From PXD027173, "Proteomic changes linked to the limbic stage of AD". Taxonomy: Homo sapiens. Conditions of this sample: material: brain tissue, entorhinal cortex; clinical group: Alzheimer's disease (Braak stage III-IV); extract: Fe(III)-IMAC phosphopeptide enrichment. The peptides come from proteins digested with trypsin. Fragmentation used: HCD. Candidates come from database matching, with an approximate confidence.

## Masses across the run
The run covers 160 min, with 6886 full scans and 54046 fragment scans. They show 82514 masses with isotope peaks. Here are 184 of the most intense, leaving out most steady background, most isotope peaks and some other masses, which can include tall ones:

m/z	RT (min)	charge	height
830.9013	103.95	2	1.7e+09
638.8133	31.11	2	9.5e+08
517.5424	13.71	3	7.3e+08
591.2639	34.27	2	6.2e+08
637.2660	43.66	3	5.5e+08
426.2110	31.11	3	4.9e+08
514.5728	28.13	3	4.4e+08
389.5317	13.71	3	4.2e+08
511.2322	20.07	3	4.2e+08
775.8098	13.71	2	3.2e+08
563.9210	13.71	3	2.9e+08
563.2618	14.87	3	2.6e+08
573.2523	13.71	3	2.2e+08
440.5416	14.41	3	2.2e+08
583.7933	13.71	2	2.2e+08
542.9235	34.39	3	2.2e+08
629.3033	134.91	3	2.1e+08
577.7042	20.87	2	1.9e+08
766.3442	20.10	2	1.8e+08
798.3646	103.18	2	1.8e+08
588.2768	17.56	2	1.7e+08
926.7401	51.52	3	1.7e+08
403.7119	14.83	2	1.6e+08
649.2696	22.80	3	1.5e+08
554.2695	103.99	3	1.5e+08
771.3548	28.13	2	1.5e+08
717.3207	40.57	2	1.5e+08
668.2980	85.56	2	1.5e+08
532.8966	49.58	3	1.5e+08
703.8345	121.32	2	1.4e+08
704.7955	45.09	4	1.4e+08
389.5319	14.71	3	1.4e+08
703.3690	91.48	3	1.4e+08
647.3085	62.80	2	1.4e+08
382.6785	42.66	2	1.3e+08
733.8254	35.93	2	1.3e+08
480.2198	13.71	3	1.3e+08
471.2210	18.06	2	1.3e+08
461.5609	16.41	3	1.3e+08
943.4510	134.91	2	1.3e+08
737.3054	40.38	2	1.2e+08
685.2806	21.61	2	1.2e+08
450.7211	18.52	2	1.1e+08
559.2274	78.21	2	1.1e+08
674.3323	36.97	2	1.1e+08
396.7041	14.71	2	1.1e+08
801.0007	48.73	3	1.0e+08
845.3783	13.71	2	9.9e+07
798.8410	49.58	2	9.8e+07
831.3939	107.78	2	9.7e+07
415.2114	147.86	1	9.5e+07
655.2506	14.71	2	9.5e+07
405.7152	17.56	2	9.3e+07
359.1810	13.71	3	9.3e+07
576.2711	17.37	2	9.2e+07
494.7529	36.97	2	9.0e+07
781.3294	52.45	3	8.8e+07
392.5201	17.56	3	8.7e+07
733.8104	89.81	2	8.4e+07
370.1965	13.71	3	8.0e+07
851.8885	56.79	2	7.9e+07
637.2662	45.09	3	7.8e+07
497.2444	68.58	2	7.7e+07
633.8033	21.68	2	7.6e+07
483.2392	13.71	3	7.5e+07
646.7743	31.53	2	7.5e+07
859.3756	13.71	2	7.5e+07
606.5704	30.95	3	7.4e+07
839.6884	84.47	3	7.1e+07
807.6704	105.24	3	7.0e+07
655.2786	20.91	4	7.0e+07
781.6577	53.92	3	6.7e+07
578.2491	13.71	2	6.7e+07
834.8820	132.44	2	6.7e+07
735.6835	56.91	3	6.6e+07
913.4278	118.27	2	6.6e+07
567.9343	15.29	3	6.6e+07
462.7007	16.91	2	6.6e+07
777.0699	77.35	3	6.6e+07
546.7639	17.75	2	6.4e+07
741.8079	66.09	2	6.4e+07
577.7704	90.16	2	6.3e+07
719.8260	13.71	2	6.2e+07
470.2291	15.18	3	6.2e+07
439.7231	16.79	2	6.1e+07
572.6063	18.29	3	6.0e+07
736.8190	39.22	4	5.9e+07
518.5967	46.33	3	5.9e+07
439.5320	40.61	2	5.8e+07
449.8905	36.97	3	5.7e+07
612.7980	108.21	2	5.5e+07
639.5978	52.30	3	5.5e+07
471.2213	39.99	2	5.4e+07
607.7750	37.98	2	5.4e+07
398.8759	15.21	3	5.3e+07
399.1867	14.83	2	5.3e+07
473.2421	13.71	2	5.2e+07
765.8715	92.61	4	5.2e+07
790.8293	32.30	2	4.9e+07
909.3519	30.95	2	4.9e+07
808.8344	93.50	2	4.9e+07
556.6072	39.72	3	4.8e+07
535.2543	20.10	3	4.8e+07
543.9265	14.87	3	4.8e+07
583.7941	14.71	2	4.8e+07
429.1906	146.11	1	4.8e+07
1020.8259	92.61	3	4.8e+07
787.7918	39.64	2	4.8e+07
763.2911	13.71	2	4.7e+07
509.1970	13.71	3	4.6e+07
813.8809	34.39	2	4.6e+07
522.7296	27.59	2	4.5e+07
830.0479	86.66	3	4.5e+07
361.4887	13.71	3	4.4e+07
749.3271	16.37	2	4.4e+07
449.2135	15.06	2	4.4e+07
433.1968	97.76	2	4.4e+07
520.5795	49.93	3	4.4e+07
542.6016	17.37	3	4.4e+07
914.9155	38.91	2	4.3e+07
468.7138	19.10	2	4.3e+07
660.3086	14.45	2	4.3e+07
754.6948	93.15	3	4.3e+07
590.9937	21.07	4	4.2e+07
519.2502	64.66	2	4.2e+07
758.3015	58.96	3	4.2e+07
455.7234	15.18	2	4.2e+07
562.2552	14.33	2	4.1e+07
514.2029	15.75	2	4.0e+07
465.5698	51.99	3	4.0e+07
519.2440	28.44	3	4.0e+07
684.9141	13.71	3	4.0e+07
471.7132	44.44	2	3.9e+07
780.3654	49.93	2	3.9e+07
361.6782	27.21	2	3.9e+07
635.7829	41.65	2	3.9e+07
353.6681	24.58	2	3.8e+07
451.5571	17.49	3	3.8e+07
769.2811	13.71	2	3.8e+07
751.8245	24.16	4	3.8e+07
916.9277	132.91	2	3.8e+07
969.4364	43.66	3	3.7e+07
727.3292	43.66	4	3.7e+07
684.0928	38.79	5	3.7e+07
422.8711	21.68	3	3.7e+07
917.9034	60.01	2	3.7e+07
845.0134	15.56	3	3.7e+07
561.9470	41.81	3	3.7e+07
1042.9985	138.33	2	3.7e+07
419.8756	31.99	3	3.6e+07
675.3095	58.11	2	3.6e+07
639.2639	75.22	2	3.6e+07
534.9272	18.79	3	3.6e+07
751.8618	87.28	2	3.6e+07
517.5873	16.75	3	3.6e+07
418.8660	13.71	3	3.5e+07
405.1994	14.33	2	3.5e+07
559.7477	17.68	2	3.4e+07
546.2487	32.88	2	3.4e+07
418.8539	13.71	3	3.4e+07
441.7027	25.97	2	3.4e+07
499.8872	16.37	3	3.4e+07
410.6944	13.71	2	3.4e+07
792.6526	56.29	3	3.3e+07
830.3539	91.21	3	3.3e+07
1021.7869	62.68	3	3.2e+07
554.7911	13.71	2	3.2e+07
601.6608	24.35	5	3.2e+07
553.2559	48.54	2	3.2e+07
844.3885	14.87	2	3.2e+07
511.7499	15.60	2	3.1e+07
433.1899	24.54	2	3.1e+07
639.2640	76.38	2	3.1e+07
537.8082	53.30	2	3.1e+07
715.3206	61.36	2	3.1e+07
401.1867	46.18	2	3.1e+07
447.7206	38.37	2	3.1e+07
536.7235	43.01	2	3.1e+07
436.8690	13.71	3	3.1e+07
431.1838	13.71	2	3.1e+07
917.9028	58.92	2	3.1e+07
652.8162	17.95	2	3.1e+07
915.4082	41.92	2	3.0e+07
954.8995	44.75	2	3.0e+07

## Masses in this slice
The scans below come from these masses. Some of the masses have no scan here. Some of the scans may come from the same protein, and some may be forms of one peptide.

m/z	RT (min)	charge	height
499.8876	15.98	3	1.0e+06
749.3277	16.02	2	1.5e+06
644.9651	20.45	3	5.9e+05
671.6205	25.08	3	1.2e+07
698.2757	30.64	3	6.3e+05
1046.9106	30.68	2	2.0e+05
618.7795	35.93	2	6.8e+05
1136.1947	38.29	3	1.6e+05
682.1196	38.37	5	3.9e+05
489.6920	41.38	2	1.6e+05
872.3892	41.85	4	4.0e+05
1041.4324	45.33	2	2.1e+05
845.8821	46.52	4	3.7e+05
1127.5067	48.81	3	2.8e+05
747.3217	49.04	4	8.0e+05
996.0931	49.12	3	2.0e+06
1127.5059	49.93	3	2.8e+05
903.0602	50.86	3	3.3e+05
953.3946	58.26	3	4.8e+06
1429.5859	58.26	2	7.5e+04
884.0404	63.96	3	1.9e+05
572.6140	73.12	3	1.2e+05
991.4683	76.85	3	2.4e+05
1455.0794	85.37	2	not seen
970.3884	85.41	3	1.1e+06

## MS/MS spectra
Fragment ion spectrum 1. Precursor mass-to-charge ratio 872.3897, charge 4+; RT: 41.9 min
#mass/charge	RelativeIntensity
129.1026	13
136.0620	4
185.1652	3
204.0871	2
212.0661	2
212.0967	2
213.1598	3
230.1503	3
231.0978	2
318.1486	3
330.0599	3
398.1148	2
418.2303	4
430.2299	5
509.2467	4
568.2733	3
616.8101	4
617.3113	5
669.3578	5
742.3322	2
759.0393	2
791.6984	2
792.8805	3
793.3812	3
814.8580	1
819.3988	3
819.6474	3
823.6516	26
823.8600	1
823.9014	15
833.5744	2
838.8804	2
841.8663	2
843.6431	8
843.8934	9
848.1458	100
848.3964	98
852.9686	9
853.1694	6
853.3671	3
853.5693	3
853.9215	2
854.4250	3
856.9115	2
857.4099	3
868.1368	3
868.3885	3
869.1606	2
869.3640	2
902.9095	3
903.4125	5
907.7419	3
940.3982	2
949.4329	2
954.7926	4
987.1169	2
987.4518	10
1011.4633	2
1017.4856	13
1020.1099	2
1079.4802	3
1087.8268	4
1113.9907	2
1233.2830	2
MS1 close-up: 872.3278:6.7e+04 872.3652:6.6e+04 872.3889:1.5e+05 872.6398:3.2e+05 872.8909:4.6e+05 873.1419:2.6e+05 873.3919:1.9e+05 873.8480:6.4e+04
Top candidate: KTEAPAAPAAQETKS[Phospho]DGAPAS[Phospho]DSKPGSSEAAPSSK
Estimated confidence: doubtful, 30%
Not ruled out: KTEAPAAPAAQET[Phospho]KSDGAPAS[Phospho]DSKPGSSEAAPSSK (doubtful, 25%)
Protein: Brain acid soluble protein 1 (BASP1, P80723), if the peptide is right
Fragment ions for the first candidate: y1-18 at 129.1026; b2 at 230.1503; y4 at 418.2303; b4 at 430.2299; y11^2 at 509.2467; y13^2 at 616.8101; y13^2 M+1 at 617.3113; b7 at 669.3578; y17-98^2 at 792.8805; y17-98^2 M+1 at 793.3812; b16^2 at 838.8804; y17^2 at 841.8663; b18-98^2 at 853.9215; b18-98^2 M+1 at 854.4250; y19-98^2 at 856.9115; parent-17^4 at 868.1368; y18-18^2 at 868.3885; b18^2 at 902.9095; y10-17 at 903.4125; y11 at 1017.4856

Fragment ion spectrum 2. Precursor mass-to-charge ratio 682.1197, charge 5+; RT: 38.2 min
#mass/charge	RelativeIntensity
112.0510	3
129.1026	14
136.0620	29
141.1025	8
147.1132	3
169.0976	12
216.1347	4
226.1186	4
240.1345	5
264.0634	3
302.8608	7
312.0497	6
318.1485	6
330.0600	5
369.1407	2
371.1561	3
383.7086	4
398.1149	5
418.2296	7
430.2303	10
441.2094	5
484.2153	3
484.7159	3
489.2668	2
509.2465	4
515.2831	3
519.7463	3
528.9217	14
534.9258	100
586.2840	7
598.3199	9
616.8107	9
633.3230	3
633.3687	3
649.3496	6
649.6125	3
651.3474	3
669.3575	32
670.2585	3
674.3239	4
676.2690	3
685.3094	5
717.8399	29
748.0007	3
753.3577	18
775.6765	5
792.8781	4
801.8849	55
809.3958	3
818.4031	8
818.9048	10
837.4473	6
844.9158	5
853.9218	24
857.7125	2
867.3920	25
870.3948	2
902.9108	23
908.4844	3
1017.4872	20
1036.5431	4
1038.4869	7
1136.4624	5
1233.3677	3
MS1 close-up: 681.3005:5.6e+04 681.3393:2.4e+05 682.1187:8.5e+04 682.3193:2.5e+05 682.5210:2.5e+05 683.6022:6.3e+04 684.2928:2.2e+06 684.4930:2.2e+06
Top candidate: KTEAPAAPAAQETKS[Phospho]DGAPASDSKPGSSEAAPSSK
Estimated confidence: leaning, 65%
Not ruled out: KTEAPAAPAAQET[Phospho]KSDGAPASDSKPGSSEAAPSSK (doubtful, 35%)
Protein: Brain acid soluble protein 1 (BASP1, P80723)
Fragment ions for the first candidate: y1-18 at 129.1026; AP-28 internal at 141.1025; y1 at 147.1132; AP internal at 169.0976; y2-18 at 216.1347; GAP internal at 226.1186; APA internal at 240.1345; PASD internal at 371.1561; b8^2 at 383.7086; y4 at 418.2296; b4 at 430.2303; y5 at 489.2668; y11^2 at 509.2465; y17^3 at 534.9258; PASDSK internal at 586.2840; b6 at 598.3199; y13^2 at 616.8107; b7-18 at 651.3474; b7 at 669.3575; y14^2 at 674.3239; y15^2 at 717.8399; y23^3 at 748.0007; y16^2 at 753.3577; y17-18^2 at 792.8781; y17^2 at 801.8849; b17-98^2 at 818.4031; b17-98^2 M+1 at 818.9048; b9 at 837.4473; b18-98^2 at 853.9218; b17^2 at 867.3920; b18^2 at 902.9108; b10 at 908.4844; y11 at 1017.4872; b11 at 1036.5431

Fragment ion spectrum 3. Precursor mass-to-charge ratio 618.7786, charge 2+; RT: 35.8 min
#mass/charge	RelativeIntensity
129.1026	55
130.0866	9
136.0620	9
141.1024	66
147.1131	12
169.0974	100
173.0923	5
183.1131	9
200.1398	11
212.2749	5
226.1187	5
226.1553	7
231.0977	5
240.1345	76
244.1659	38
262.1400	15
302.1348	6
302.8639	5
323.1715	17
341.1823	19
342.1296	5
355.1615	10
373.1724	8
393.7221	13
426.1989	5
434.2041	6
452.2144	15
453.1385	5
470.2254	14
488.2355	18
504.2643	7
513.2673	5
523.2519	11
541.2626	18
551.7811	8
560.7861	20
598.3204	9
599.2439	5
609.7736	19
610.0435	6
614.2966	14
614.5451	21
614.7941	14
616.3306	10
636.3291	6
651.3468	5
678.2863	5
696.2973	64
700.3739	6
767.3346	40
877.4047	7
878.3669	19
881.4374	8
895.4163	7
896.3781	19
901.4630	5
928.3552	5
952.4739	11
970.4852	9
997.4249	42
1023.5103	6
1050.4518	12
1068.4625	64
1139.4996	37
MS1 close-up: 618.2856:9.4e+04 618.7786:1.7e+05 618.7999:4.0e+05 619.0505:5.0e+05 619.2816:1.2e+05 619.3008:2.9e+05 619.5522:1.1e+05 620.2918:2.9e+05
Top candidate: PAATEAPSST[Phospho]PK
Estimated confidence: tentative, 55%
Not ruled out: PAATEAPSS[Phospho]TPK (doubtful, 30%); PAATEAPS[Phospho]STPK (doubtful, 10%)
Protein: Brain acid soluble protein 1 (BASP1, P80723)
Fragment ions for the first candidate: y1-18 at 129.1026; y1-17 at 130.0866; a2 at 141.1024; y1 at 147.1131; b2 at 169.0974; AT internal at 173.0923; y2-18 at 226.1553; TE internal at 231.0977; b3 at 240.1345; y2 at 244.1659; ATE internal at 302.1348; b4-18 at 323.1715; b4 at 341.1823; AATE internal at 373.1724; b5-18 at 452.2144; PSST[Phospho] internal at 453.1385; b5 at 470.2254; a6 at 513.2673; b6-18 at 523.2519; b6 at 541.2626; y6-98 at 598.3204; y5 at 599.2439; parent-18^2 at 609.7736; y6-18 at 678.2863; y6 at 696.2973; y7 at 767.3346; y8-18 at 878.3669; b10-98 at 895.4163; y8 at 896.3781; y10-98 at 970.4852; y9 at 997.4249; y10-18 at 1050.4518; y10 at 1068.4625; y11 at 1139.4996

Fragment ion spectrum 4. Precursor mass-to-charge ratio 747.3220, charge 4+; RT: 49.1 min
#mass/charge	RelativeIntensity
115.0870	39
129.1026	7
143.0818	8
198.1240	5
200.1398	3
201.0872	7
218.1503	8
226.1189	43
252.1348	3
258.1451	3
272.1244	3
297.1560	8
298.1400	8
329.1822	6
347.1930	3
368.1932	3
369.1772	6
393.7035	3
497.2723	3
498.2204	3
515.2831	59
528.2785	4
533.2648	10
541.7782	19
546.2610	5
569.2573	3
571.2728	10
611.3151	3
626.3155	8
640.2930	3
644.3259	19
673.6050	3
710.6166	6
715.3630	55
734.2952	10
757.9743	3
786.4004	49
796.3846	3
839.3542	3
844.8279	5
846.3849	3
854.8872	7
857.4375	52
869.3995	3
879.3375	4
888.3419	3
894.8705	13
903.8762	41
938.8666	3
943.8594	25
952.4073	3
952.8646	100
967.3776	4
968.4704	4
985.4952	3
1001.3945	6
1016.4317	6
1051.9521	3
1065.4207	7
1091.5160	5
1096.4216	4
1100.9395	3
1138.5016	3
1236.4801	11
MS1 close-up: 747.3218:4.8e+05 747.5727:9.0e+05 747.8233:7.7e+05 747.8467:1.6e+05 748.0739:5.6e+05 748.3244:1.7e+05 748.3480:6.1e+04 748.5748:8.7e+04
Top candidate: KAEGAAT[Phospho]EEEGT[Phospho]PKESEPQAAAEPAEAK
Estimated confidence: fairly confident, 90%
Not ruled out: KAEGAAT[Phospho]EEEGTPKES[Phospho]EPQAAAEPAEAK (doubtful, 5%)
Protein: Brain acid soluble protein 1 (BASP1, P80723)
Fragment ions for the first candidate: AA-28 internal at 115.0870; y1-18 at 129.1026; AA internal at 143.0818; PQ-28 internal at 198.1240; b2 at 200.1398; AE internal at 201.0872; y2 at 218.1503; PQ internal at 226.1189; y5^2 at 258.1451; AAE internal at 272.1244; PQA internal at 297.1560; AEP internal at 298.1400; b3 at 329.1822; y3 at 347.1930; b4-18 at 368.1932; b4-17 at 369.1772; y8^2 at 393.7035; y5-18 at 497.2723; y5 at 515.2831; b6 at 528.2785; y11-17^2 at 533.2648; y11^2 at 541.7782; PKESE internal at 571.2728; b7-98 at 611.3151; y6-18 at 626.3155; y6 at 644.3259; b19^3 at 710.6166; y7 at 715.3630; b20^3 at 734.2952; b21^3 at 757.9743; y8 at 786.4004; b16-98^2 at 839.3542; b15^2 at 844.8279; y9 at 857.4375; b9-98 at 869.3995; b16-18^2 at 879.3375; b16^2 at 888.3419; b17-98^2 at 903.8762; b17-18^2 at 943.8594; b18-98^2 at 952.4073; b17^2 at 952.8646; b9 at 967.3776; y10-17 at 968.4704; y10 at 985.4952; b18^2 at 1001.3945; b19-98^2 at 1016.4317; b20-98^2 at 1051.9521; b19^2 at 1065.4207; b10 at 1096.4216; b20^2 at 1100.9395

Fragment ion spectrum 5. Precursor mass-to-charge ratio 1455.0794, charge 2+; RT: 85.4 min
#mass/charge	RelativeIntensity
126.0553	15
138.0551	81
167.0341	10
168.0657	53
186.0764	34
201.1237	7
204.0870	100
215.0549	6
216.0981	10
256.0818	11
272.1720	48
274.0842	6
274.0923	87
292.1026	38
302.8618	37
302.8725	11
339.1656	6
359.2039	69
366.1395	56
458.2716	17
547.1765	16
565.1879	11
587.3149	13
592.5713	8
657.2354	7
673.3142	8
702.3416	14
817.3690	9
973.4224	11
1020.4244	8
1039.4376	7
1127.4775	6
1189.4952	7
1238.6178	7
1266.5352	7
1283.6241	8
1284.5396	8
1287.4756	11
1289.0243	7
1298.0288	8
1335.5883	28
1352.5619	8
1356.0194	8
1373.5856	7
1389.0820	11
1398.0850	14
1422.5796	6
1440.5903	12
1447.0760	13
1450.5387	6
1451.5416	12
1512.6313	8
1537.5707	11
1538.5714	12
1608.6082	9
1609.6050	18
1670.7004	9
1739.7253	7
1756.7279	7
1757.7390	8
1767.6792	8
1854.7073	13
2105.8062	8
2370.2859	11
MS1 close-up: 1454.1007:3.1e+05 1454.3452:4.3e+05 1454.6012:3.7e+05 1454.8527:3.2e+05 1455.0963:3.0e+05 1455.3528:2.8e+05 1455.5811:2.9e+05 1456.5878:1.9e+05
Top candidate: SISQSSTDSYSSAASYTDS[Phospho]SDDEVSPR
Estimated confidence: tentative, 55%
Not ruled out: SISQSSTDSYSSAASYTDSS[Phospho]DDEVSPR (doubtful, 30%)
Protein: S-adenosylhomocysteine hydrolase-like protein 1 (AHCYL1, O43865)
Fragment ions for the first candidate: b2 at 201.1237; y2 at 272.1720; y3 at 359.2039; y4 at 458.2716; y5 at 587.3149; b7-18 at 673.3142; y6 at 702.3416; y7 at 817.3690; y9-98 at 973.4224; y11-98 at 1189.4952; y11 at 1287.4756; y12-98 at 1352.5619; y12 at 1450.5387; y13 at 1537.5707; y13 M+1 at 1538.5714; y14 at 1608.6082

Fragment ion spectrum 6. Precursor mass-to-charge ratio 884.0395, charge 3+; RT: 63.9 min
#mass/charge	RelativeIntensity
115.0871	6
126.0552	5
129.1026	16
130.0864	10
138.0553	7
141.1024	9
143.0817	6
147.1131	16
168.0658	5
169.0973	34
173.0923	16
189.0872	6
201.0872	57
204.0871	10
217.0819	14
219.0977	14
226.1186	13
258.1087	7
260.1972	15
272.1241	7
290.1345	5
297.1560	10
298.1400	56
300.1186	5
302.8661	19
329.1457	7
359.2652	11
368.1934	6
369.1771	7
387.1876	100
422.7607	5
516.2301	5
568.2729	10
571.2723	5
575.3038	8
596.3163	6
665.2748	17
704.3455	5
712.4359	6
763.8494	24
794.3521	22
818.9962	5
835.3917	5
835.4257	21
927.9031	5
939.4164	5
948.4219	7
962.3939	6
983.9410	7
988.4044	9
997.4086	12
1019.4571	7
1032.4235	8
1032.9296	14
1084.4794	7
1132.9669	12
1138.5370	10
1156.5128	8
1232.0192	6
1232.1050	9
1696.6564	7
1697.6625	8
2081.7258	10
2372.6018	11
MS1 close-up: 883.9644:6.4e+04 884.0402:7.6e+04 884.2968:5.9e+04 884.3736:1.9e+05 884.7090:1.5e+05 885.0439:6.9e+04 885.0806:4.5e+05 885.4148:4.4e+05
Top candidate: AEGAATEEEGT[Phospho]PKESEPQAAAEPAEA
Estimated confidence: tentative, 45%
Not ruled out: AEGAATEEEGTPKES[Phospho]EPQAAAEPAEA (doubtful, 30%); AEGAAT[Phospho]EEEGTPKESEPQAAAEPAEA (doubtful, 15%)
Protein: Brain acid soluble protein 1 (BASP1, P80723)
Fragment ions for the first candidate: a2 at 173.0923; b2 at 201.0872; y2 at 219.0977; b3 at 258.1087; y3-18 at 272.1241; y3 at 290.1345; PQA internal at 297.1560; AEP internal at 298.1400; b4 at 329.1457; PQAA internal at 368.1934; y4-18 at 369.1771; y4 at 387.1876; y5 at 516.2301; PQAAAE internal at 568.2729; PKESE internal at 571.2723; b20^2 at 1032.4235; b20^2 M+1 at 1032.9296; b16 at 1696.6564; b16 M+1 at 1697.6625

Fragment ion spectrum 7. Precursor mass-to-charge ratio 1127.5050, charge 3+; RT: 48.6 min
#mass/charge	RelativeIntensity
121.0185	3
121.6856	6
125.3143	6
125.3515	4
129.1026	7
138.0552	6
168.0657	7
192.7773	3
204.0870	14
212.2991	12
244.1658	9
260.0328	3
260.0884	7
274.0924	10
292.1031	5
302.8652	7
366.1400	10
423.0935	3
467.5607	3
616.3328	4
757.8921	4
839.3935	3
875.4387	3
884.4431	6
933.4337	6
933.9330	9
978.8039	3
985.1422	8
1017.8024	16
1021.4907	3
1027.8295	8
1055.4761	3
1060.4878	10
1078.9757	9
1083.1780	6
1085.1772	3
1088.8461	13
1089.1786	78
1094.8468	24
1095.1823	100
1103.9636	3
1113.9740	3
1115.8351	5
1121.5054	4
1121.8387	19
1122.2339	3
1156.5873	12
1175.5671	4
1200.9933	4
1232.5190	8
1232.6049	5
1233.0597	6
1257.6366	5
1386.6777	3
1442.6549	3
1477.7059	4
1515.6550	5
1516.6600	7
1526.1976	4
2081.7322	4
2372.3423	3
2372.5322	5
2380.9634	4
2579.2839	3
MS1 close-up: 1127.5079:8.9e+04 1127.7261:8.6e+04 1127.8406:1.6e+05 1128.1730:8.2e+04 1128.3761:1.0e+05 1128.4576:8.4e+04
Top candidate: SDGAPASDSKPGSSEAAPS[Phospho]SKETPAATEAPSSTPK
Estimated confidence: tentative, 45%
Not ruled out: SDGAPASDSKPGSSEAAPSS[Phospho]KETPAATEAPSSTPK (tentative, 40%)
Protein: Brain acid soluble protein 1 (BASP1, P80723)
Fragment ions for the first candidate: y1-18 at 129.1026; y2 at 244.1658; b3 at 260.0884; y6 at 616.3328; y15^2 at 757.8921; y18-98^2 at 884.4431; y18^2 at 933.4337; y18^2 M+1 at 933.9330; y21-17^2 at 1060.4878; parent-98^3 at 1094.8468; b23-18^2 at 1103.9636; parent-18^3 at 1121.5054; parent-17^3 at 1121.8387; y12 at 1156.5873; y25^2 at 1233.0597; y13 at 1257.6366; y14 at 1386.6777; b17 at 1515.6550; b17 M+1 at 1516.6600

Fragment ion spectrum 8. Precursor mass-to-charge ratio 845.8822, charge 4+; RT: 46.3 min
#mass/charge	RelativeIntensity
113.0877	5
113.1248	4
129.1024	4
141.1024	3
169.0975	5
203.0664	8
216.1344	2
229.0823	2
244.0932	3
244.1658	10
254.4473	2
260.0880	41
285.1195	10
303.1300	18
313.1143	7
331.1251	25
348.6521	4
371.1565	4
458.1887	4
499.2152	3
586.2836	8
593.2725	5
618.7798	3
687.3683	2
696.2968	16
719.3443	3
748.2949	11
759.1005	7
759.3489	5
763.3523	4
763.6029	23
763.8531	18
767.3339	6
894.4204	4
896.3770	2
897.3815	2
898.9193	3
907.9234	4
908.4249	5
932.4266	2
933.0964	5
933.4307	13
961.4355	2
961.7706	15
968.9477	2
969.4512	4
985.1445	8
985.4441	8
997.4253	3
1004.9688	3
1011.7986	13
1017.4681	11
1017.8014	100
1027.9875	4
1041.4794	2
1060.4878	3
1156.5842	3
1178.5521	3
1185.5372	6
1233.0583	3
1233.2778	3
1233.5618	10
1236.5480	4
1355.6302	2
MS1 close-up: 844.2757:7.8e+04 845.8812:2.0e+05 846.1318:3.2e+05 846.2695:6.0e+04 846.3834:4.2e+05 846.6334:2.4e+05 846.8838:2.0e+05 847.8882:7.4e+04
Top candidate: SDGAPASDSKPGSSEAAPSSKETPAATEAPSST[Phospho]PK
Estimated confidence: tentative, 55%
Not ruled out: SDGAPASDSKPGSSEAAPSSKETPAATEAPSS[Phospho]TPK (doubtful, 20%); SDGAPASDSKPGSSEAAPSSKETPAATEAPS[Phospho]STPK (doubtful, 15%)
Protein: Brain acid soluble protein 1 (BASP1, P80723)
Fragment ions for the first candidate: y1-18 at 129.1024; b2 at 203.0664; DGA internal at 244.0932; y2 at 244.1658; b3 at 260.0880; a4 at 303.1300; b4-18 at 313.1143; b4 at 331.1251; y6^2 at 348.6521; PASD internal at 371.1565; PASDS internal at 458.1887; b6 at 499.2152; PASDSK internal at 586.2836; y12^2 at 618.7798; y6 at 696.2968; y7 at 767.3339; y8 at 896.3770; y8 M+1 at 897.3815; y28^3 at 932.4266; y18^2 at 933.4307; y29^3 at 961.4355; y19^2 at 968.9477; y19^2 M+1 at 969.4512; y9 at 997.4253; y31^3 at 1017.4681; y25^2 at 1233.0583; y12 at 1236.5480

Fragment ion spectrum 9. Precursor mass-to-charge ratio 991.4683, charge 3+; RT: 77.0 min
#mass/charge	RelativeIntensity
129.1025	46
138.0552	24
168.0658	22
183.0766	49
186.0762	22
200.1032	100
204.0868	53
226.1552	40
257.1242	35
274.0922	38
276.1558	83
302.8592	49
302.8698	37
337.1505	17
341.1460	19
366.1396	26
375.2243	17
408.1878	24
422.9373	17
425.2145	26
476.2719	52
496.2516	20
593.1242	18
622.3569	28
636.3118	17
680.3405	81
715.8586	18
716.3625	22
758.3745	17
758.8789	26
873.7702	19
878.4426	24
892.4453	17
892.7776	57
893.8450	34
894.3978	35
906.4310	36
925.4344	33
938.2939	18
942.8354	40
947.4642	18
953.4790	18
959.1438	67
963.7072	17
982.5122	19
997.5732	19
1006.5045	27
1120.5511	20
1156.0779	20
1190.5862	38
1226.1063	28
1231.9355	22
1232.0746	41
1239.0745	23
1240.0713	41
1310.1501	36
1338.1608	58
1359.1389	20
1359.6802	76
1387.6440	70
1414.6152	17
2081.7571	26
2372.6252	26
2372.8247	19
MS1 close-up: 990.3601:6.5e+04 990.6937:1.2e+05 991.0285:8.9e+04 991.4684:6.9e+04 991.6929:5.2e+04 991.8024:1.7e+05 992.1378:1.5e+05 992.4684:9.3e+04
Top candidate: AQGPAAS[Phospho]AEEPKPVEAPAANSDQTVTVKE
Estimated confidence: confident, 99%
Protein: Brain acid soluble protein 1 (BASP1, P80723)
Fragment ions: b2-17 at 183.0766; b2 at 200.1032; PK internal at 226.1552; b3 at 257.1242; y2 at 276.1558; b4-17 at 337.1505; y3 at 375.2243; b5-17 at 408.1878; b5 at 425.2145; y4 at 476.2719; b6 at 496.2516; PKPVEA internal at 622.3569; b8-98 at 636.3118; y13^2 at 680.3405; y14^2 at 715.8586; y14^2 M+1 at 716.3625; b16-98^2 at 758.3745; b16-98^2 M+1 at 758.8789; y17^2 at 878.4426; b10-98 at 894.3978; y19-17^2 at 982.5122; y9 at 1006.5045; y10 at 1120.5511; y23^2 at 1239.0745; b25-18^2 at 1240.0713; y27-98^2 at 1338.1608; y13 at 1359.6802

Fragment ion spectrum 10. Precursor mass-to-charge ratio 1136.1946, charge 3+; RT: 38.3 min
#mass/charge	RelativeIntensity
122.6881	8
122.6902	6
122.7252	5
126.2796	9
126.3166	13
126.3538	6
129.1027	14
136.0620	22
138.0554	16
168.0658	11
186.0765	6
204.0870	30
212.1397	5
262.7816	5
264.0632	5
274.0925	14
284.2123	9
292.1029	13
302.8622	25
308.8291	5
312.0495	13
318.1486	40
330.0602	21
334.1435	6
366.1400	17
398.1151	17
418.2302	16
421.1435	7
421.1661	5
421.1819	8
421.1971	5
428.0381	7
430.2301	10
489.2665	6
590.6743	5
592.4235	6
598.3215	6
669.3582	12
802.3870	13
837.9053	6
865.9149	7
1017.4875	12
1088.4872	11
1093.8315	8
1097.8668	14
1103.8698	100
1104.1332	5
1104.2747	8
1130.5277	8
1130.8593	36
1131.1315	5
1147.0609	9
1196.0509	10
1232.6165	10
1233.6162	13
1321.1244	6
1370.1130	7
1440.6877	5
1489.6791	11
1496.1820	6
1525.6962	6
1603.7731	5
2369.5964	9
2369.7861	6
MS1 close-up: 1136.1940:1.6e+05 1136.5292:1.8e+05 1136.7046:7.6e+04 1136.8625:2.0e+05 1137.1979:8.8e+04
Top candidate: KTEAPAAPAAQETKS[Phospho]DGAPASDSKPGSSEAAPSSK
Estimated confidence: doubtful, 30%
Not ruled out: KTEAPAAPAAQET[Phospho]KSDGAPASDSKPGSSEAAPSSK (doubtful, 20%)
Protein: Brain acid soluble protein 1 (BASP1, P80723), if the peptide is right
Fragment ions for the first candidate: y1-18 at 129.1027; b2-18 at 212.1397; y4 at 418.2302; b4 at 430.2301; y5 at 489.2665; b6 at 598.3215; b7 at 669.3582; y19^2 at 865.9149; y11 at 1017.4875; parent-17^3 at 1130.5277; y13 at 1232.6165; y13 M+1 at 1233.6162

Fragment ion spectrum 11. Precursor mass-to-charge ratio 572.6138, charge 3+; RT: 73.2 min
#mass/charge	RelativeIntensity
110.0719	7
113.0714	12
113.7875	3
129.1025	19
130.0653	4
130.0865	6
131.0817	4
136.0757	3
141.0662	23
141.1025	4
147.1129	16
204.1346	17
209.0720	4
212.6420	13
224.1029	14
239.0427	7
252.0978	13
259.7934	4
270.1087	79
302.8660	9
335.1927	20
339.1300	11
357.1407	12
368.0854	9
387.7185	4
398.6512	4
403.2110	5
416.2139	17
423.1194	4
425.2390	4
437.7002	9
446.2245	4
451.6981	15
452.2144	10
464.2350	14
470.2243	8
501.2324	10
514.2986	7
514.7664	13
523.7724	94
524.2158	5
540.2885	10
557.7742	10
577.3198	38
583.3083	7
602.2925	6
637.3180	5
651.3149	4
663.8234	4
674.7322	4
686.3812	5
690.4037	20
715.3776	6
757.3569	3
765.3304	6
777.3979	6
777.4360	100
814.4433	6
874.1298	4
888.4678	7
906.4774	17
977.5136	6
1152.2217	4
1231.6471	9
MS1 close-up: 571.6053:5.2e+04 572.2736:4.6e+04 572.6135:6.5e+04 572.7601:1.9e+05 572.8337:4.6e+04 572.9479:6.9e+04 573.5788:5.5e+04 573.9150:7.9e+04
Top candidate: VRS[Phospho]QVDHVIWPDGK
Estimated confidence: confident, 99%
Protein: S-adenosylhomocysteine hydrolase-like protein 1 (AHCYL1, O43865) (or a close relative)
Fragment ions: imm(H) at 110.0719; y1-18 at 129.1025; y1-17 at 130.0865; y1 at 147.1129; y2 at 204.1346; y4 at 416.2139; b7^2 at 451.6981; b8^2 at 501.2324; b9^2 at 557.7742; y10^2 at 583.3083; y5 at 602.2925; y6 at 715.3776; b6 at 765.3304; y7 at 814.4433

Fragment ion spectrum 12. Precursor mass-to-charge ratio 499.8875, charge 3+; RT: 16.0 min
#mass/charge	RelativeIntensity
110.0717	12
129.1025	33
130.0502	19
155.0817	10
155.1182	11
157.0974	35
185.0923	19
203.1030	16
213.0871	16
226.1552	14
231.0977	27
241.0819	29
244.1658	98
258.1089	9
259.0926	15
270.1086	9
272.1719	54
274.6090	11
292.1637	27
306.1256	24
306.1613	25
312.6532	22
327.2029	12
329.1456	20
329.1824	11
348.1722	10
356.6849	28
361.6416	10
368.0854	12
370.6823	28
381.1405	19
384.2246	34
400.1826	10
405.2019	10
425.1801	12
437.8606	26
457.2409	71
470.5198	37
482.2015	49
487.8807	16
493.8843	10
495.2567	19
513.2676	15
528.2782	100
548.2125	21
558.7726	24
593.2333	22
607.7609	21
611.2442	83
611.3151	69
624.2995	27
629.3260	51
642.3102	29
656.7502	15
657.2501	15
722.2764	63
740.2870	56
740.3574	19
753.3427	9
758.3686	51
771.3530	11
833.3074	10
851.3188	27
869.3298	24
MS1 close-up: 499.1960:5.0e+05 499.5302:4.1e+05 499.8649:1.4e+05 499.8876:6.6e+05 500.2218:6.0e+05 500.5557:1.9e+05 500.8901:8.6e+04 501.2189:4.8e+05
Top candidate: KAEGAATEEEGT[Phospho]PK
Estimated confidence: confident, 99%
Protein: Brain acid soluble protein 1 (BASP1, P80723)
Fragment ions: y1-18 at 129.1025; b4-17^2 at 185.0923; TE-28 internal at 203.1030; TE-18 internal at 213.0871; y2-18 at 226.1552; TE internal at 231.0977; EE-18 internal at 241.0819; y2 at 244.1658; AEG internal at 258.1089; EE internal at 259.0926; y5^2 at 306.1256; b7-18^2 at 306.1613; y3-98 at 327.2029; AEGA internal at 329.1456; b3 at 329.1824; y6-18^2 at 361.6416; EGT[Phospho] internal at 368.0854; b8-18^2 at 370.6823; y4-98 at 384.2246; y3 at 425.1801; b5 at 457.2409; y4 at 482.2015; parent-18^3 at 493.8843; y5-98 at 513.2676; b6 at 528.2782; y10-17^2 at 548.2125; y5-18 at 593.2333; y5 at 611.2442; b7-18 at 611.3151; b7 at 629.3260; y6-98 at 642.3102; y6-18 at 722.2764; y6 at 740.2870; b8-18 at 740.3574; b8 at 758.3686; y7-98 at 771.3530; y7-18 at 851.3188; y7 at 869.3298

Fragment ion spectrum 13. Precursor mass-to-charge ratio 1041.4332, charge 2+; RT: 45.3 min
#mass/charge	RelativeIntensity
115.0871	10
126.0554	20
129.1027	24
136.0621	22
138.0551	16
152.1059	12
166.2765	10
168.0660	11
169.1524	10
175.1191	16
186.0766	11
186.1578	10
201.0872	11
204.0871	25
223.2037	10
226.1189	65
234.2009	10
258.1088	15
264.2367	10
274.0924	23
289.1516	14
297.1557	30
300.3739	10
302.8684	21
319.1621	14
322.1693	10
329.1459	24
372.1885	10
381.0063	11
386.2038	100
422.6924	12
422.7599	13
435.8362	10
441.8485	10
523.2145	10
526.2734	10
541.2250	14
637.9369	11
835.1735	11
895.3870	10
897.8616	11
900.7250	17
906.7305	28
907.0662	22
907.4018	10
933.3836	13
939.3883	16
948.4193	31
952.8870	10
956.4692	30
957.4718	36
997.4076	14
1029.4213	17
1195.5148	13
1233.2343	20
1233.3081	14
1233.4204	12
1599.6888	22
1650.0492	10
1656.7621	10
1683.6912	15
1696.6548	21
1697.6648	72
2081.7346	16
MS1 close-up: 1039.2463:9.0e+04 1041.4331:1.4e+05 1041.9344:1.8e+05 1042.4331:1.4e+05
Top candidate: AEGAATEEEGT[Phospho]PKESEPQAA
Estimated confidence: leaning, 75%
Not ruled out: AEGAAT[Phospho]EEEGTPKESEPQAA (doubtful, 5%)
Protein: Brain acid soluble protein 1 (BASP1, P80723), if the peptide is right
Fragment ions for the first candidate: b2 at 201.0872; b3 at 258.1088; y3 at 289.1516; PQA internal at 297.1557; b4 at 329.1459; y4 at 386.2038; y9 at 956.4692; y9 M+1 at 957.4718; y19-17^2 at 997.4076; b16 at 1696.6548

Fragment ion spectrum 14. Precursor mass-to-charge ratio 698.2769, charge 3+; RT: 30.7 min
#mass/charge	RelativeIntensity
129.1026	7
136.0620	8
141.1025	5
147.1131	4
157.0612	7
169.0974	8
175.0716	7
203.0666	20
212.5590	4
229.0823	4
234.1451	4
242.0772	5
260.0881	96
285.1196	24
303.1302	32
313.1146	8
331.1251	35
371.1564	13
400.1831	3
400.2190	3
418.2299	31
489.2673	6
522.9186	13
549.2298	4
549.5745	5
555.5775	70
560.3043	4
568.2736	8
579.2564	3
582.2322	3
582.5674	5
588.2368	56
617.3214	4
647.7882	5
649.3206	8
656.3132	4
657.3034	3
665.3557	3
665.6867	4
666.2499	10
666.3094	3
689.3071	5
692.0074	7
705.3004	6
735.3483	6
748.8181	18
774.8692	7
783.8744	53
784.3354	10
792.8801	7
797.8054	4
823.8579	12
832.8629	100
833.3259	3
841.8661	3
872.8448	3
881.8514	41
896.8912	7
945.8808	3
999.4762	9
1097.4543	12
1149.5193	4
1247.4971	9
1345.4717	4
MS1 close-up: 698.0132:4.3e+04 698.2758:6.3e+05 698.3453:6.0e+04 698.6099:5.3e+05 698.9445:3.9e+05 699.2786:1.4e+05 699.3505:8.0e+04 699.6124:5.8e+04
Top candidate: SDGAPASDS[Phospho]KPGSS[Phospho]EAAPSSK
Estimated confidence: tentative, 50%
Not ruled out: SDGAPASDS[Phospho]KPGS[Phospho]SEAAPSSK (tentative, 45%)
Protein: Brain acid soluble protein 1 (BASP1, P80723)
Fragment ions for the first candidate: y1-18 at 129.1026; AP-28 internal at 141.1025; y1 at 147.1131; AP internal at 169.0974; a2 at 175.0716; b2 at 203.0666; y2 at 234.1451; b3-18 at 242.0772; b3 at 260.0881; a4 at 303.1302; b4-18 at 313.1146; b4 at 331.1251; PASD internal at 371.1564; y4-18 at 400.2190; y4 at 418.2299; y5 at 489.2673; y11^2 at 549.2298; y6 at 560.3043; y13-98^2 at 647.7882; PASDS[Phospho]K internal at 666.2499; y14-98^2 at 705.3004; y15-98^2 at 748.8181; y16-98^2 at 784.3354; y15^2 at 797.8054; y17-98^2 at 832.8629; y16^2 at 833.3259; y17-18^2 at 872.8448; y17^2 at 881.8514; y19-98^2 at 896.8912; y19^2 at 945.8808; y11-98 at 999.4762; y11 at 1097.4543

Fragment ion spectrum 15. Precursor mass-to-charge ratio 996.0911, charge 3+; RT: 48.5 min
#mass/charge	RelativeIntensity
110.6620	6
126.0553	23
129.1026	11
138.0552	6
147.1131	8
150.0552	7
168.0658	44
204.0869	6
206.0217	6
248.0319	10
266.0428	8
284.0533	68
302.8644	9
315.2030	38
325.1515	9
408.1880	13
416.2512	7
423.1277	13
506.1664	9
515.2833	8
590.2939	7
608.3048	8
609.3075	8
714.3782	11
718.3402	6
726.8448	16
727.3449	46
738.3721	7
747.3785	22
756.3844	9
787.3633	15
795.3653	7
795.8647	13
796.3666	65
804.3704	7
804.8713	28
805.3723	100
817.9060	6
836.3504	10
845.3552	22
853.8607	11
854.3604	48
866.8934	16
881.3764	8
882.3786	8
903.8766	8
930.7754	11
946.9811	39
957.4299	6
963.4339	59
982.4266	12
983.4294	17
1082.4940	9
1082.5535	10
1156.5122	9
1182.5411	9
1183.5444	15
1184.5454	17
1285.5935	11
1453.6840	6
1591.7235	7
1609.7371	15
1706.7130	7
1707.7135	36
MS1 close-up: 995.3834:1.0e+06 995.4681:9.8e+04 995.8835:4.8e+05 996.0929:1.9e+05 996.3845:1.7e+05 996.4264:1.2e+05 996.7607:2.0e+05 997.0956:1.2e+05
Top candidate: KAEGAATEEEGT[Phospho]PKES[Phospho]EPQAAAEPAEAK
Estimated confidence: tentative, 45%
Not ruled out: KAEGAAT[Phospho]EEEGTPKES[Phospho]EPQAAAEPAEAK (doubtful, 15%)
Protein: Brain acid soluble protein 1 (BASP1, P80723), if the peptide is right
Fragment ions for the first candidate: y1-18 at 129.1026; y1 at 147.1131; y5 at 515.2833; y16-98^2 at 817.9060; y16^2 at 866.8934; b17-98^2 at 903.8766; parent-98^3 at 963.4339; y11 at 1082.5535; b12-98 at 1156.5122

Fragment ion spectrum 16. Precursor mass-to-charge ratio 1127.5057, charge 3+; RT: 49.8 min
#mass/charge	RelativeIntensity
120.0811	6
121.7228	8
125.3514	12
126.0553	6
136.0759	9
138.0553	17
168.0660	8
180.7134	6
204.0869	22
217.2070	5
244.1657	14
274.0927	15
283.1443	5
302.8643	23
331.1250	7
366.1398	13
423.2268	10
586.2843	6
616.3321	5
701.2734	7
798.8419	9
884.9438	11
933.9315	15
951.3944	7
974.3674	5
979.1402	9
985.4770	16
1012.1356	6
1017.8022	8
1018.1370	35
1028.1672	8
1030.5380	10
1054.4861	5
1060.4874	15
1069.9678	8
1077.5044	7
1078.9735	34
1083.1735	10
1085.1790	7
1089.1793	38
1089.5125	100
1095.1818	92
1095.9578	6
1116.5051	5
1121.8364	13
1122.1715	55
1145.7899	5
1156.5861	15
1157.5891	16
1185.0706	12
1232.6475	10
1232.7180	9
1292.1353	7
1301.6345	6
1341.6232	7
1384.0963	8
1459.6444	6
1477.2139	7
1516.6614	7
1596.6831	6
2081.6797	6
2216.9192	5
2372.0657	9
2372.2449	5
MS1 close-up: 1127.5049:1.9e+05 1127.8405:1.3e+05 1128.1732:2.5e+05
Top candidate: SDGAPASDSKPGSSEAAPSSKET[Phospho]PAATEAPSSTPK
Estimated confidence: tentative, 40%
Not ruled out: SDGAPASDSKPGSSEAAPSS[Phospho]KETPAATEAPSSTPK (doubtful, 5%)
Protein: Brain acid soluble protein 1 (BASP1, P80723), if the peptide is right
Fragment ions for the first candidate: y2 at 244.1657; b4 at 331.1250; y6 at 616.3321; b8 at 701.2734; parent-17^3 at 1121.8364; y12 at 1156.5861; y12 M+1 at 1157.5891

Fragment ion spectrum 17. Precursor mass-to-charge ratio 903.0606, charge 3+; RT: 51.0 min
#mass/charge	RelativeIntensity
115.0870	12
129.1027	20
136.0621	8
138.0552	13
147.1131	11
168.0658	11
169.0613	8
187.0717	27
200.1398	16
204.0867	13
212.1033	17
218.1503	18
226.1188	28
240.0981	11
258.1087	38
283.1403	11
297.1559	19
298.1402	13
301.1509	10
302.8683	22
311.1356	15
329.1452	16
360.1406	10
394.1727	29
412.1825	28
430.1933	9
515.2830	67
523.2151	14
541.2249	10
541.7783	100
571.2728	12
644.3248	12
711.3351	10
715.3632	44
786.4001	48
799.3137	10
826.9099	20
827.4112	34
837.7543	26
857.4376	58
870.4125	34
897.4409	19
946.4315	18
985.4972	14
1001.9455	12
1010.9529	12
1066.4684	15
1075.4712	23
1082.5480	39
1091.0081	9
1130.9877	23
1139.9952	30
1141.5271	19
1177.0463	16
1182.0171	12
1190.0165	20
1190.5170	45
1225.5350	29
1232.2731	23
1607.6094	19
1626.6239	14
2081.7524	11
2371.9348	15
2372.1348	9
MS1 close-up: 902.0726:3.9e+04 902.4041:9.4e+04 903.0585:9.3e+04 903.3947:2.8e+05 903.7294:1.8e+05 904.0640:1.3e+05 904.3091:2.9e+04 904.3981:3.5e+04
Relative to scan 4, the neutral mass is about 279.10 Da lighter. Recurring here: that scan's y2, y5, y6, y7, y8, y9, y10 and y11^2.
Top candidate: EGAATEEEGT[Phospho]PKESEPQAAAEPAEAK
Estimated confidence: confident, 98%
Protein: Brain acid soluble protein 1 (BASP1, P80723)
Fragment ions: y1-18 at 129.1027; y1 at 147.1131; b2-18 at 169.0613; b2 at 187.0717; y2-18 at 200.1398; y2 at 218.1503; PQ internal at 226.1188; b3-18 at 240.0981; b3 at 258.1087; PQA internal at 297.1559; AEP internal at 298.1402; a4 at 301.1509; b4-18 at 311.1356; b4 at 329.1452; TEE internal at 360.1406; b5-18 at 412.1825; b5 at 430.1933; y5 at 515.2830; b6-18 at 541.2249; y11^2 at 541.7783; PKESE internal at 571.2728; y6 at 644.3248; y7 at 715.3632; y8 at 786.4001; b8-18 at 799.3137; y16^2 at 826.9099; y16^2 M+1 at 827.4112; y9 at 857.4376; y10 at 985.4972; y19-17^2 at 1001.9455; y11 at 1082.5480; y21-17^2 at 1130.9877; y22^2 at 1190.0165; y22^2 M+1 at 1190.5170; y23^2 at 1225.5350; b15-18 at 1607.6094

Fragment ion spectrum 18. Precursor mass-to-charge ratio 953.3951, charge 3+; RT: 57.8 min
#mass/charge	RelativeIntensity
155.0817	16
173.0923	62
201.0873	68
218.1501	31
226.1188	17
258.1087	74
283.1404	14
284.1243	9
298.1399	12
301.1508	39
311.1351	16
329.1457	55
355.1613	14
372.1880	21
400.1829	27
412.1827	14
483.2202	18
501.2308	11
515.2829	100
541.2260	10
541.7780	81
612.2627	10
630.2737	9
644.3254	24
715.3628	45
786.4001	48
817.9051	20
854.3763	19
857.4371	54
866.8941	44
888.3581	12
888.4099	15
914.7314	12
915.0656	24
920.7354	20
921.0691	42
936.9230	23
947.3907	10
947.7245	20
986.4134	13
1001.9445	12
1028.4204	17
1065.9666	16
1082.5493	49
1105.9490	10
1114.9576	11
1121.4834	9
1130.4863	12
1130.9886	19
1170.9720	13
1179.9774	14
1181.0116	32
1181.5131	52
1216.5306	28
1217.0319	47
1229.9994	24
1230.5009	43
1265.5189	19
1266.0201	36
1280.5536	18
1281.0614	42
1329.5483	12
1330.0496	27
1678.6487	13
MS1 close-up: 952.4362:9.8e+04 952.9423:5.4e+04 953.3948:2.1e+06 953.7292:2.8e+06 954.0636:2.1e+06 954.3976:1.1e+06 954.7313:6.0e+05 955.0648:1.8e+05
Relative to scan 4, this peptide measures about 128.10 Da lighter. Recurring here: scan 4's y2, y5, y6, y7, y8, y9 and y11^2. Moved by the same mass: scan 4's b3 to 201.0873 (b2 here), b6 to 400.1829 (b5 here).
Top candidate: AEGAATEEEGT[Phospho]PKES[Phospho]EPQAAAEPAEAK
Estimated confidence: confident, 99%
Protein: Brain acid soluble protein 1 (BASP1, P80723)
Fragment ions: a2 at 173.0923; b2 at 201.0873; y2 at 218.1501; PQ internal at 226.1188; b3 at 258.1087; AEP internal at 298.1399; a4 at 301.1508; b4-18 at 311.1351; b4 at 329.1457; EPQ internal at 355.1613; a5 at 372.1880; b5 at 400.1829; b6-18 at 483.2202; b6 at 501.2308; y5 at 515.2829; y11^2 at 541.7780; b7-18 at 612.2627; b7 at 630.2737; y6 at 644.3254; y7 at 715.3628; y8 at 786.4001; y16-98^2 at 817.9051; y9 at 857.4371; y16^2 at 866.8941; b9 at 888.3581; parent-98^3 at 920.7354; parent-98^3 M+1 at 921.0691; y18-98^2 at 936.9230; parent-18^3 at 947.3907; parent-17^3 at 947.7245; b11-98 at 1028.4204; y20-98^2 at 1065.9666; y11 at 1082.5493; y20-18^2 at 1105.9490; y20^2 at 1114.9576; y21-98^2 at 1130.4863; y21-98^2 M+1 at 1130.9886; y21-17^2 at 1170.9720; y22-98^2 at 1181.0116; y22-98^2 M+1 at 1181.5131; y23-98^2 at 1216.5306; y23-98^2 M+1 at 1217.0319; y22^2 at 1229.9994; y22^2 M+1 at 1230.5009; y23^2 at 1265.5189; y23^2 M+1 at 1266.0201; y25-98^2 at 1280.5536; y25-98^2 M+1 at 1281.0614; y25^2 at 1329.5483; y25^2 M+1 at 1330.0496; b16-98 at 1678.6487

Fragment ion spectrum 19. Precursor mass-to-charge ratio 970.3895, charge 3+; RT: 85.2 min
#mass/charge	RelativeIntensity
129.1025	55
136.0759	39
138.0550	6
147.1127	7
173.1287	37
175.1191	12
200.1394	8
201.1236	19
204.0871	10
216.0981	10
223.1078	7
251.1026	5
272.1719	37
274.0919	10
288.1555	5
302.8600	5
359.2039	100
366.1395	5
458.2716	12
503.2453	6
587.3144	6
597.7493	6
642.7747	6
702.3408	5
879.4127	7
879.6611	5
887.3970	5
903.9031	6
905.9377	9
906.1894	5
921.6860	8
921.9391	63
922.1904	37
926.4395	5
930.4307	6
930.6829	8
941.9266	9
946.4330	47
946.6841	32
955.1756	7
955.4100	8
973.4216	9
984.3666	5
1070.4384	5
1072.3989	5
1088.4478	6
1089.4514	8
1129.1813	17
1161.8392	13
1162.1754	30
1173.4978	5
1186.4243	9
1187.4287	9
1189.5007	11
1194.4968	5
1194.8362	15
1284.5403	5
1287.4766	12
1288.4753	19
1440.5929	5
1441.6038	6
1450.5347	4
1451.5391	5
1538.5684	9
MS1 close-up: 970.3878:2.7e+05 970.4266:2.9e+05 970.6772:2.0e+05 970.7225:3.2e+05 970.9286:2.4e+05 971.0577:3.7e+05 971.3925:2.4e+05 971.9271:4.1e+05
Top candidate: SISQSSTDSYSSAASYTDSS[Phospho]DDEVSPR
Estimated confidence: fairly confident, 85%
Not ruled out: SISQSSTDSYSSAASYTDS[Phospho]SDDEVSPR (doubtful, 10%)
Protein: S-adenosylhomocysteine hydrolase-like protein 1 (AHCYL1, O43865)
Fragment ions for the first candidate: imm(Y) at 136.0759; a2 at 173.1287; y1 at 175.1191; b2 at 201.1236; y2 at 272.1719; b3 at 288.1555; y3 at 359.2039; y4 at 458.2716; b5 at 503.2453; y5 at 587.3144; y6 at 702.3408; y9-98 at 973.4216; y8 at 984.3666; y10-98 at 1088.4478; y10 at 1186.4243; y10 M+1 at 1187.4287; y11-98 at 1189.5007; y11 at 1287.4766; b15-18 at 1441.6038; y12 at 1450.5347; y12 M+1 at 1451.5391

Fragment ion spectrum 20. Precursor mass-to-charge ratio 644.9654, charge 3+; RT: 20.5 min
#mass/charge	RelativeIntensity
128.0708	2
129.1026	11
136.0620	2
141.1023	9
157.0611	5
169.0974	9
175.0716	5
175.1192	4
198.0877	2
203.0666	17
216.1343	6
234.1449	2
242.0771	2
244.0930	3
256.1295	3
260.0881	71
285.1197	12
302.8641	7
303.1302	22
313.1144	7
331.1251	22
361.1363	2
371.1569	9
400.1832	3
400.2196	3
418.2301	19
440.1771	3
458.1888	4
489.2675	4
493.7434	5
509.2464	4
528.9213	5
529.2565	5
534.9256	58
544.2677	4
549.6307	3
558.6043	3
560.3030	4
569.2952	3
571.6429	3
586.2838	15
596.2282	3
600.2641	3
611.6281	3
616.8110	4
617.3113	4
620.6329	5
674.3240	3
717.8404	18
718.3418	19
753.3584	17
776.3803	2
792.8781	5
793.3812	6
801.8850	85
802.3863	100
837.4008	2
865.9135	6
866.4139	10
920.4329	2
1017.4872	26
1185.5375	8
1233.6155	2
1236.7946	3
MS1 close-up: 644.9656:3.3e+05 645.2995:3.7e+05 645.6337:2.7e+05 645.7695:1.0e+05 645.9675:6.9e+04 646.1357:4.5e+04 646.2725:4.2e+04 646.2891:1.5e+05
Top candidate: SDGAPASDSKPGSSEAAPSSK
Estimated confidence: confident, 99%
Protein: Brain acid soluble protein 1 (BASP1, P80723)
Fragment ions: y1-18 at 129.1026; AP-28 internal at 141.1023; AP internal at 169.0974; a2 at 175.0716; b2 at 203.0666; y2-18 at 216.1343; y2 at 234.1449; b3-18 at 242.0771; DGA internal at 244.0930; PAS internal at 256.1295; b3 at 260.0881; a4 at 303.1302; b4-18 at 313.1144; b4 at 331.1251; ASDS internal at 361.1363; PASD internal at 371.1569; y4-18 at 400.2196; y4 at 418.2301; PASDS internal at 458.1888; y5 at 489.2675; y11^2 at 509.2464; y18^3 at 558.6043; y6 at 560.3030; PASDSK internal at 586.2838; y13^2 at 616.8110; y13^2 M+1 at 617.3113; y14^2 at 674.3240; y15^2 at 717.8404; y15^2 M+1 at 718.3418; y16^2 at 753.3584; y8 at 776.3803; y17-18^2 at 792.8781; y17-18^2 M+1 at 793.3812; y17^2 at 801.8850; y17^2 M+1 at 802.3863; y18^2 at 837.4008; y19^2 at 865.9135; y19^2 M+1 at 866.4139; y10 at 920.4329; y11 at 1017.4872

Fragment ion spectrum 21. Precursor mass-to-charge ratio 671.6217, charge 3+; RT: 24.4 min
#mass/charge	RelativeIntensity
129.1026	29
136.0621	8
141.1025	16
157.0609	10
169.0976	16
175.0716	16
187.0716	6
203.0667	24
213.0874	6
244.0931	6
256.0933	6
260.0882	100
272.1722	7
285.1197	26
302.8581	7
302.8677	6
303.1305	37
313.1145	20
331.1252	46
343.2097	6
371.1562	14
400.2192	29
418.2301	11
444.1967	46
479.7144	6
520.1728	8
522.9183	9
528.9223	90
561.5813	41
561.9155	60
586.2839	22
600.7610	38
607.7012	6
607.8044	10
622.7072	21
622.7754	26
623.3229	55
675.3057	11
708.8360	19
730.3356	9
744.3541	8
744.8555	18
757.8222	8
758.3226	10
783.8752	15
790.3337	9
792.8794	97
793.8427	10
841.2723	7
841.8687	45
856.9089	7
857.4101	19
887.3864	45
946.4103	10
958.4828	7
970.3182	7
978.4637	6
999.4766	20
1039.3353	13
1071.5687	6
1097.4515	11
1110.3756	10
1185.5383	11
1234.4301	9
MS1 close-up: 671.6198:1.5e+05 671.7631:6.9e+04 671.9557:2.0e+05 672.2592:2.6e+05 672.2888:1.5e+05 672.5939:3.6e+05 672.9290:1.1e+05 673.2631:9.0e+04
Top candidate: SDGAPASDSKPGSSEAAPS[Phospho]SK
Estimated confidence: tentative, 40%
Not ruled out: SDGAPASDSKPGSSEAAPSS[Phospho]K (doubtful, 25%); SDGAPASDSKPGS[Phospho]SEAAPSSK (doubtful, 15%); SDGAPASDSKPGSS[Phospho]EAAPSSK (doubtful, 15%)
Protein: Brain acid soluble protein 1 (BASP1, P80723)
Fragment ions for the first candidate: y1-18 at 129.1026; a2 at 175.0716; b2 at 203.0667; DGA internal at 244.0931; b3 at 260.0882; y5^2 at 285.1197; a4 at 303.1305; b4-18 at 313.1145; b4 at 331.1252; PASD internal at 371.1562; y4-98 at 400.2192; PASDSK internal at 586.2839; y13-98^2 at 607.8044; b14^2 at 622.7754; y15-98^2 at 708.8360; y16-98^2 at 744.3541; y15^2 at 757.8222; y15^2 M+1 at 758.3226; y17-98^2 at 792.8794; y17^2 at 841.8687; y19-98^2 at 856.9089; y11-98 at 999.4766; y11 at 1097.4515

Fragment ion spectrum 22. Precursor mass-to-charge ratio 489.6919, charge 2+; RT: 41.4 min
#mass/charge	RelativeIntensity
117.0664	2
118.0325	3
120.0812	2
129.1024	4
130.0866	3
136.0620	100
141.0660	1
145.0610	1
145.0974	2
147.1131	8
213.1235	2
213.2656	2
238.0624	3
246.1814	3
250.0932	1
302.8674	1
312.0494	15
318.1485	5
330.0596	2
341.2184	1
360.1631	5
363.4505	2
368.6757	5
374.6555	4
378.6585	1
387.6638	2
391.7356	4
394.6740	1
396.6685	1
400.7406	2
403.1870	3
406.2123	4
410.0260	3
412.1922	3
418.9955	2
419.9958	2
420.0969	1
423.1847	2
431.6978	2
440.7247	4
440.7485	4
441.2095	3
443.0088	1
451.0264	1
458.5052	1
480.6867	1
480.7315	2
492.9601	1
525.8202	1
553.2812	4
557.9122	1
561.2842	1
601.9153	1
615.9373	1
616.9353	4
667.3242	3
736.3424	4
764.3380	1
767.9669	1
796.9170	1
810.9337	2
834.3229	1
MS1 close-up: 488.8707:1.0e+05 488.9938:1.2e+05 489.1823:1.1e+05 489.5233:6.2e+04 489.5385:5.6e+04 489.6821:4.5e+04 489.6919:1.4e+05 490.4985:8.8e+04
Top candidate: GSS[Phospho]NFC[Carbamidomethyl]VK
Estimated confidence: confident, 99%
Protein: S-adenosylhomocysteine hydrolase-like protein 1 (AHCYL1, O43865)
Fragment ions: a2 at 117.0664; imm(F) at 120.0812; y1-18 at 129.1024; y1-17 at 130.0866; b2 at 145.0610; y1 at 147.1131; y2 at 246.1814; y6-98^2 at 368.6757; y3 at 406.2123; y7-98^2 at 412.1922; parent-18^2 at 480.6867; y4 at 553.2812; y5 at 667.3242; y6-98 at 736.3424; y6 at 834.3229

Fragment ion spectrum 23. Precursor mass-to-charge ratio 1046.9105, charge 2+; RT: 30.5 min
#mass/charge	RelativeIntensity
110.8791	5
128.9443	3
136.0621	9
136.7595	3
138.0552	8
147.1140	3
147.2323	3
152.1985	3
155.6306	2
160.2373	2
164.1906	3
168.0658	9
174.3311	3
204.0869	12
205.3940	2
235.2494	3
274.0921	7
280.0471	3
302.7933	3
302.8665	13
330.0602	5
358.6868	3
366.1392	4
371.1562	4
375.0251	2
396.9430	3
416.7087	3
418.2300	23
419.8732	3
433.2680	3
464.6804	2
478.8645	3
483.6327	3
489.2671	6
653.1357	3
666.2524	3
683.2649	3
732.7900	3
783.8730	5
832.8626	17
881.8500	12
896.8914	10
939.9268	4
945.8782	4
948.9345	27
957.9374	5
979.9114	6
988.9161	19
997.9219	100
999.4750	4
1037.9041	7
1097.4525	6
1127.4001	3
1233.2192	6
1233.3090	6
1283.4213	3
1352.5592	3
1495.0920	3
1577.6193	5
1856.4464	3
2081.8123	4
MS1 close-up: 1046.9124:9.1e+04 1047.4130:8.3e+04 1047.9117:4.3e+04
Top candidate: SDGAPAS[Phospho]DSKPGSS[Phospho]EAAPSSK
Estimated confidence: doubtful, 35%
Not ruled out: SDGAPAS[Phospho]DSKPGS[Phospho]SEAAPSSK (doubtful, 25%); SDGAPASDS[Phospho]KPGSS[Phospho]EAAPSSK (doubtful, 15%); SDGAPASDS[Phospho]KPGS[Phospho]SEAAPSSK (doubtful, 10%)
Protein: Brain acid soluble protein 1 (BASP1, P80723)
Fragment ions for the first candidate: y1 at 147.1140; y4 at 418.2300; y5 at 489.2671; PAS[Phospho]DSK internal at 666.2524; b8-98 at 683.2649; y17-98^2 at 832.8626; y17^2 at 881.8500; y19-98^2 at 896.8914; y19^2 at 945.8782; parent-98^2 at 997.9219; y11-98 at 999.4750; parent-18^2 at 1037.9041; y11 at 1097.4525; b17-98 at 1577.6193

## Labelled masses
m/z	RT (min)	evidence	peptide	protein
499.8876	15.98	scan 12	KAEGAATEEEGT[Phospho]PK	BASP1
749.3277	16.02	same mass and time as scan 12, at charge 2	KAEGAATEEEGT[Phospho]PK	BASP1
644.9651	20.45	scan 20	SDGAPASDSKPGSSEAAPSSK	BASP1
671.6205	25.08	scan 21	SDGAPASDSKPGSSEAAPS[Phospho]SK (site uncertain)	BASP1
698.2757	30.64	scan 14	SDGAPASDS[Phospho]KPGSS[Phospho]EAAPSSK (site uncertain)	BASP1
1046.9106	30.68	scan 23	SDGAPAS[Phospho]DSKPGSS[Phospho]EAAPSSK (site uncertain)	BASP1
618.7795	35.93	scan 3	PAATEAPSST[Phospho]PK (site uncertain)	BASP1
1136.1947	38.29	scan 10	KTEAPAAPAAQETKS[Phospho]DGAPASDSKPGSSEAAPSSK (only a guess)	BASP1, if the peptide is right
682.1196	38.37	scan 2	KTEAPAAPAAQETKS[Phospho]DGAPASDSKPGSSEAAPSSK (site uncertain)	BASP1
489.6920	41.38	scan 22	GSS[Phospho]NFC[Carbamidomethyl]VK	AHCYL1
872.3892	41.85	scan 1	KTEAPAAPAAQETKS[Phospho]DGAPAS[Phospho]DSKPGSSEAAPSSK (only a guess)	BASP1, if the peptide is right
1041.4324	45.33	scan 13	AEGAATEEEGT[Phospho]PKESEPQAA (uncertain)	BASP1, if the peptide is right
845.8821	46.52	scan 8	SDGAPASDSKPGSSEAAPSSKETPAATEAPSST[Phospho]PK (site uncertain)	BASP1
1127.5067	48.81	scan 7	SDGAPASDSKPGSSEAAPS[Phospho]SKETPAATEAPSSTPK (site uncertain)	BASP1
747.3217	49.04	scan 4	KAEGAAT[Phospho]EEEGT[Phospho]PKESEPQAAAEPAEAK (site uncertain)	BASP1
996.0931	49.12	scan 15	KAEGAATEEEGT[Phospho]PKES[Phospho]EPQAAAEPAEAK (only a guess)	BASP1, if the peptide is right
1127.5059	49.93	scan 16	SDGAPASDSKPGSSEAAPSSKET[Phospho]PAATEAPSSTPK (only a guess)	BASP1, if the peptide is right
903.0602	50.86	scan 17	EGAATEEEGT[Phospho]PKESEPQAAAEPAEAK	BASP1
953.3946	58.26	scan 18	AEGAATEEEGT[Phospho]PKES[Phospho]EPQAAAEPAEAK	BASP1
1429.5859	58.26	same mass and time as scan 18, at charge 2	AEGAATEEEGT[Phospho]PKES[Phospho]EPQAAAEPAEAK	BASP1
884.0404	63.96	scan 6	AEGAATEEEGT[Phospho]PKESEPQAAAEPAEA (site uncertain)	BASP1
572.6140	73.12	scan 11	VRS[Phospho]QVDHVIWPDGK	AHCYL1 (or a close relative)
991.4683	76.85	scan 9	AQGPAAS[Phospho]AEEPKPVEAPAANSDQTVTVKE	BASP1
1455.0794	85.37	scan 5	SISQSSTDSYSSAASYTDS[Phospho]SDDEVSPR (site uncertain)	AHCYL1
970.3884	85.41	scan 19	SISQSSTDSYSSAASYTDSS[Phospho]DDEVSPR (site uncertain)	AHCYL1

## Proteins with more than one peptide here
- Scans 2, 3, 4, 6, 7, 8, 9, 12, 14, 17, 18, 20, 21 and 23: 10 peptides of Brain acid soluble protein 1 (BASP1, P80723). These scans cover residues 25-52 and 150-227 of its 227 residues. Scans 1, 10, 13, 15 and 16 may belong here too.
- Scans 5, 11, 19 and 22: 3 peptides of S-adenosylhomocysteine hydrolase-like protein 1 (AHCYL1, O43865). These scans cover residues 66-92, 101-108 and 419-432 of its 530 residues. 1 of the peptides could also come from a close relative.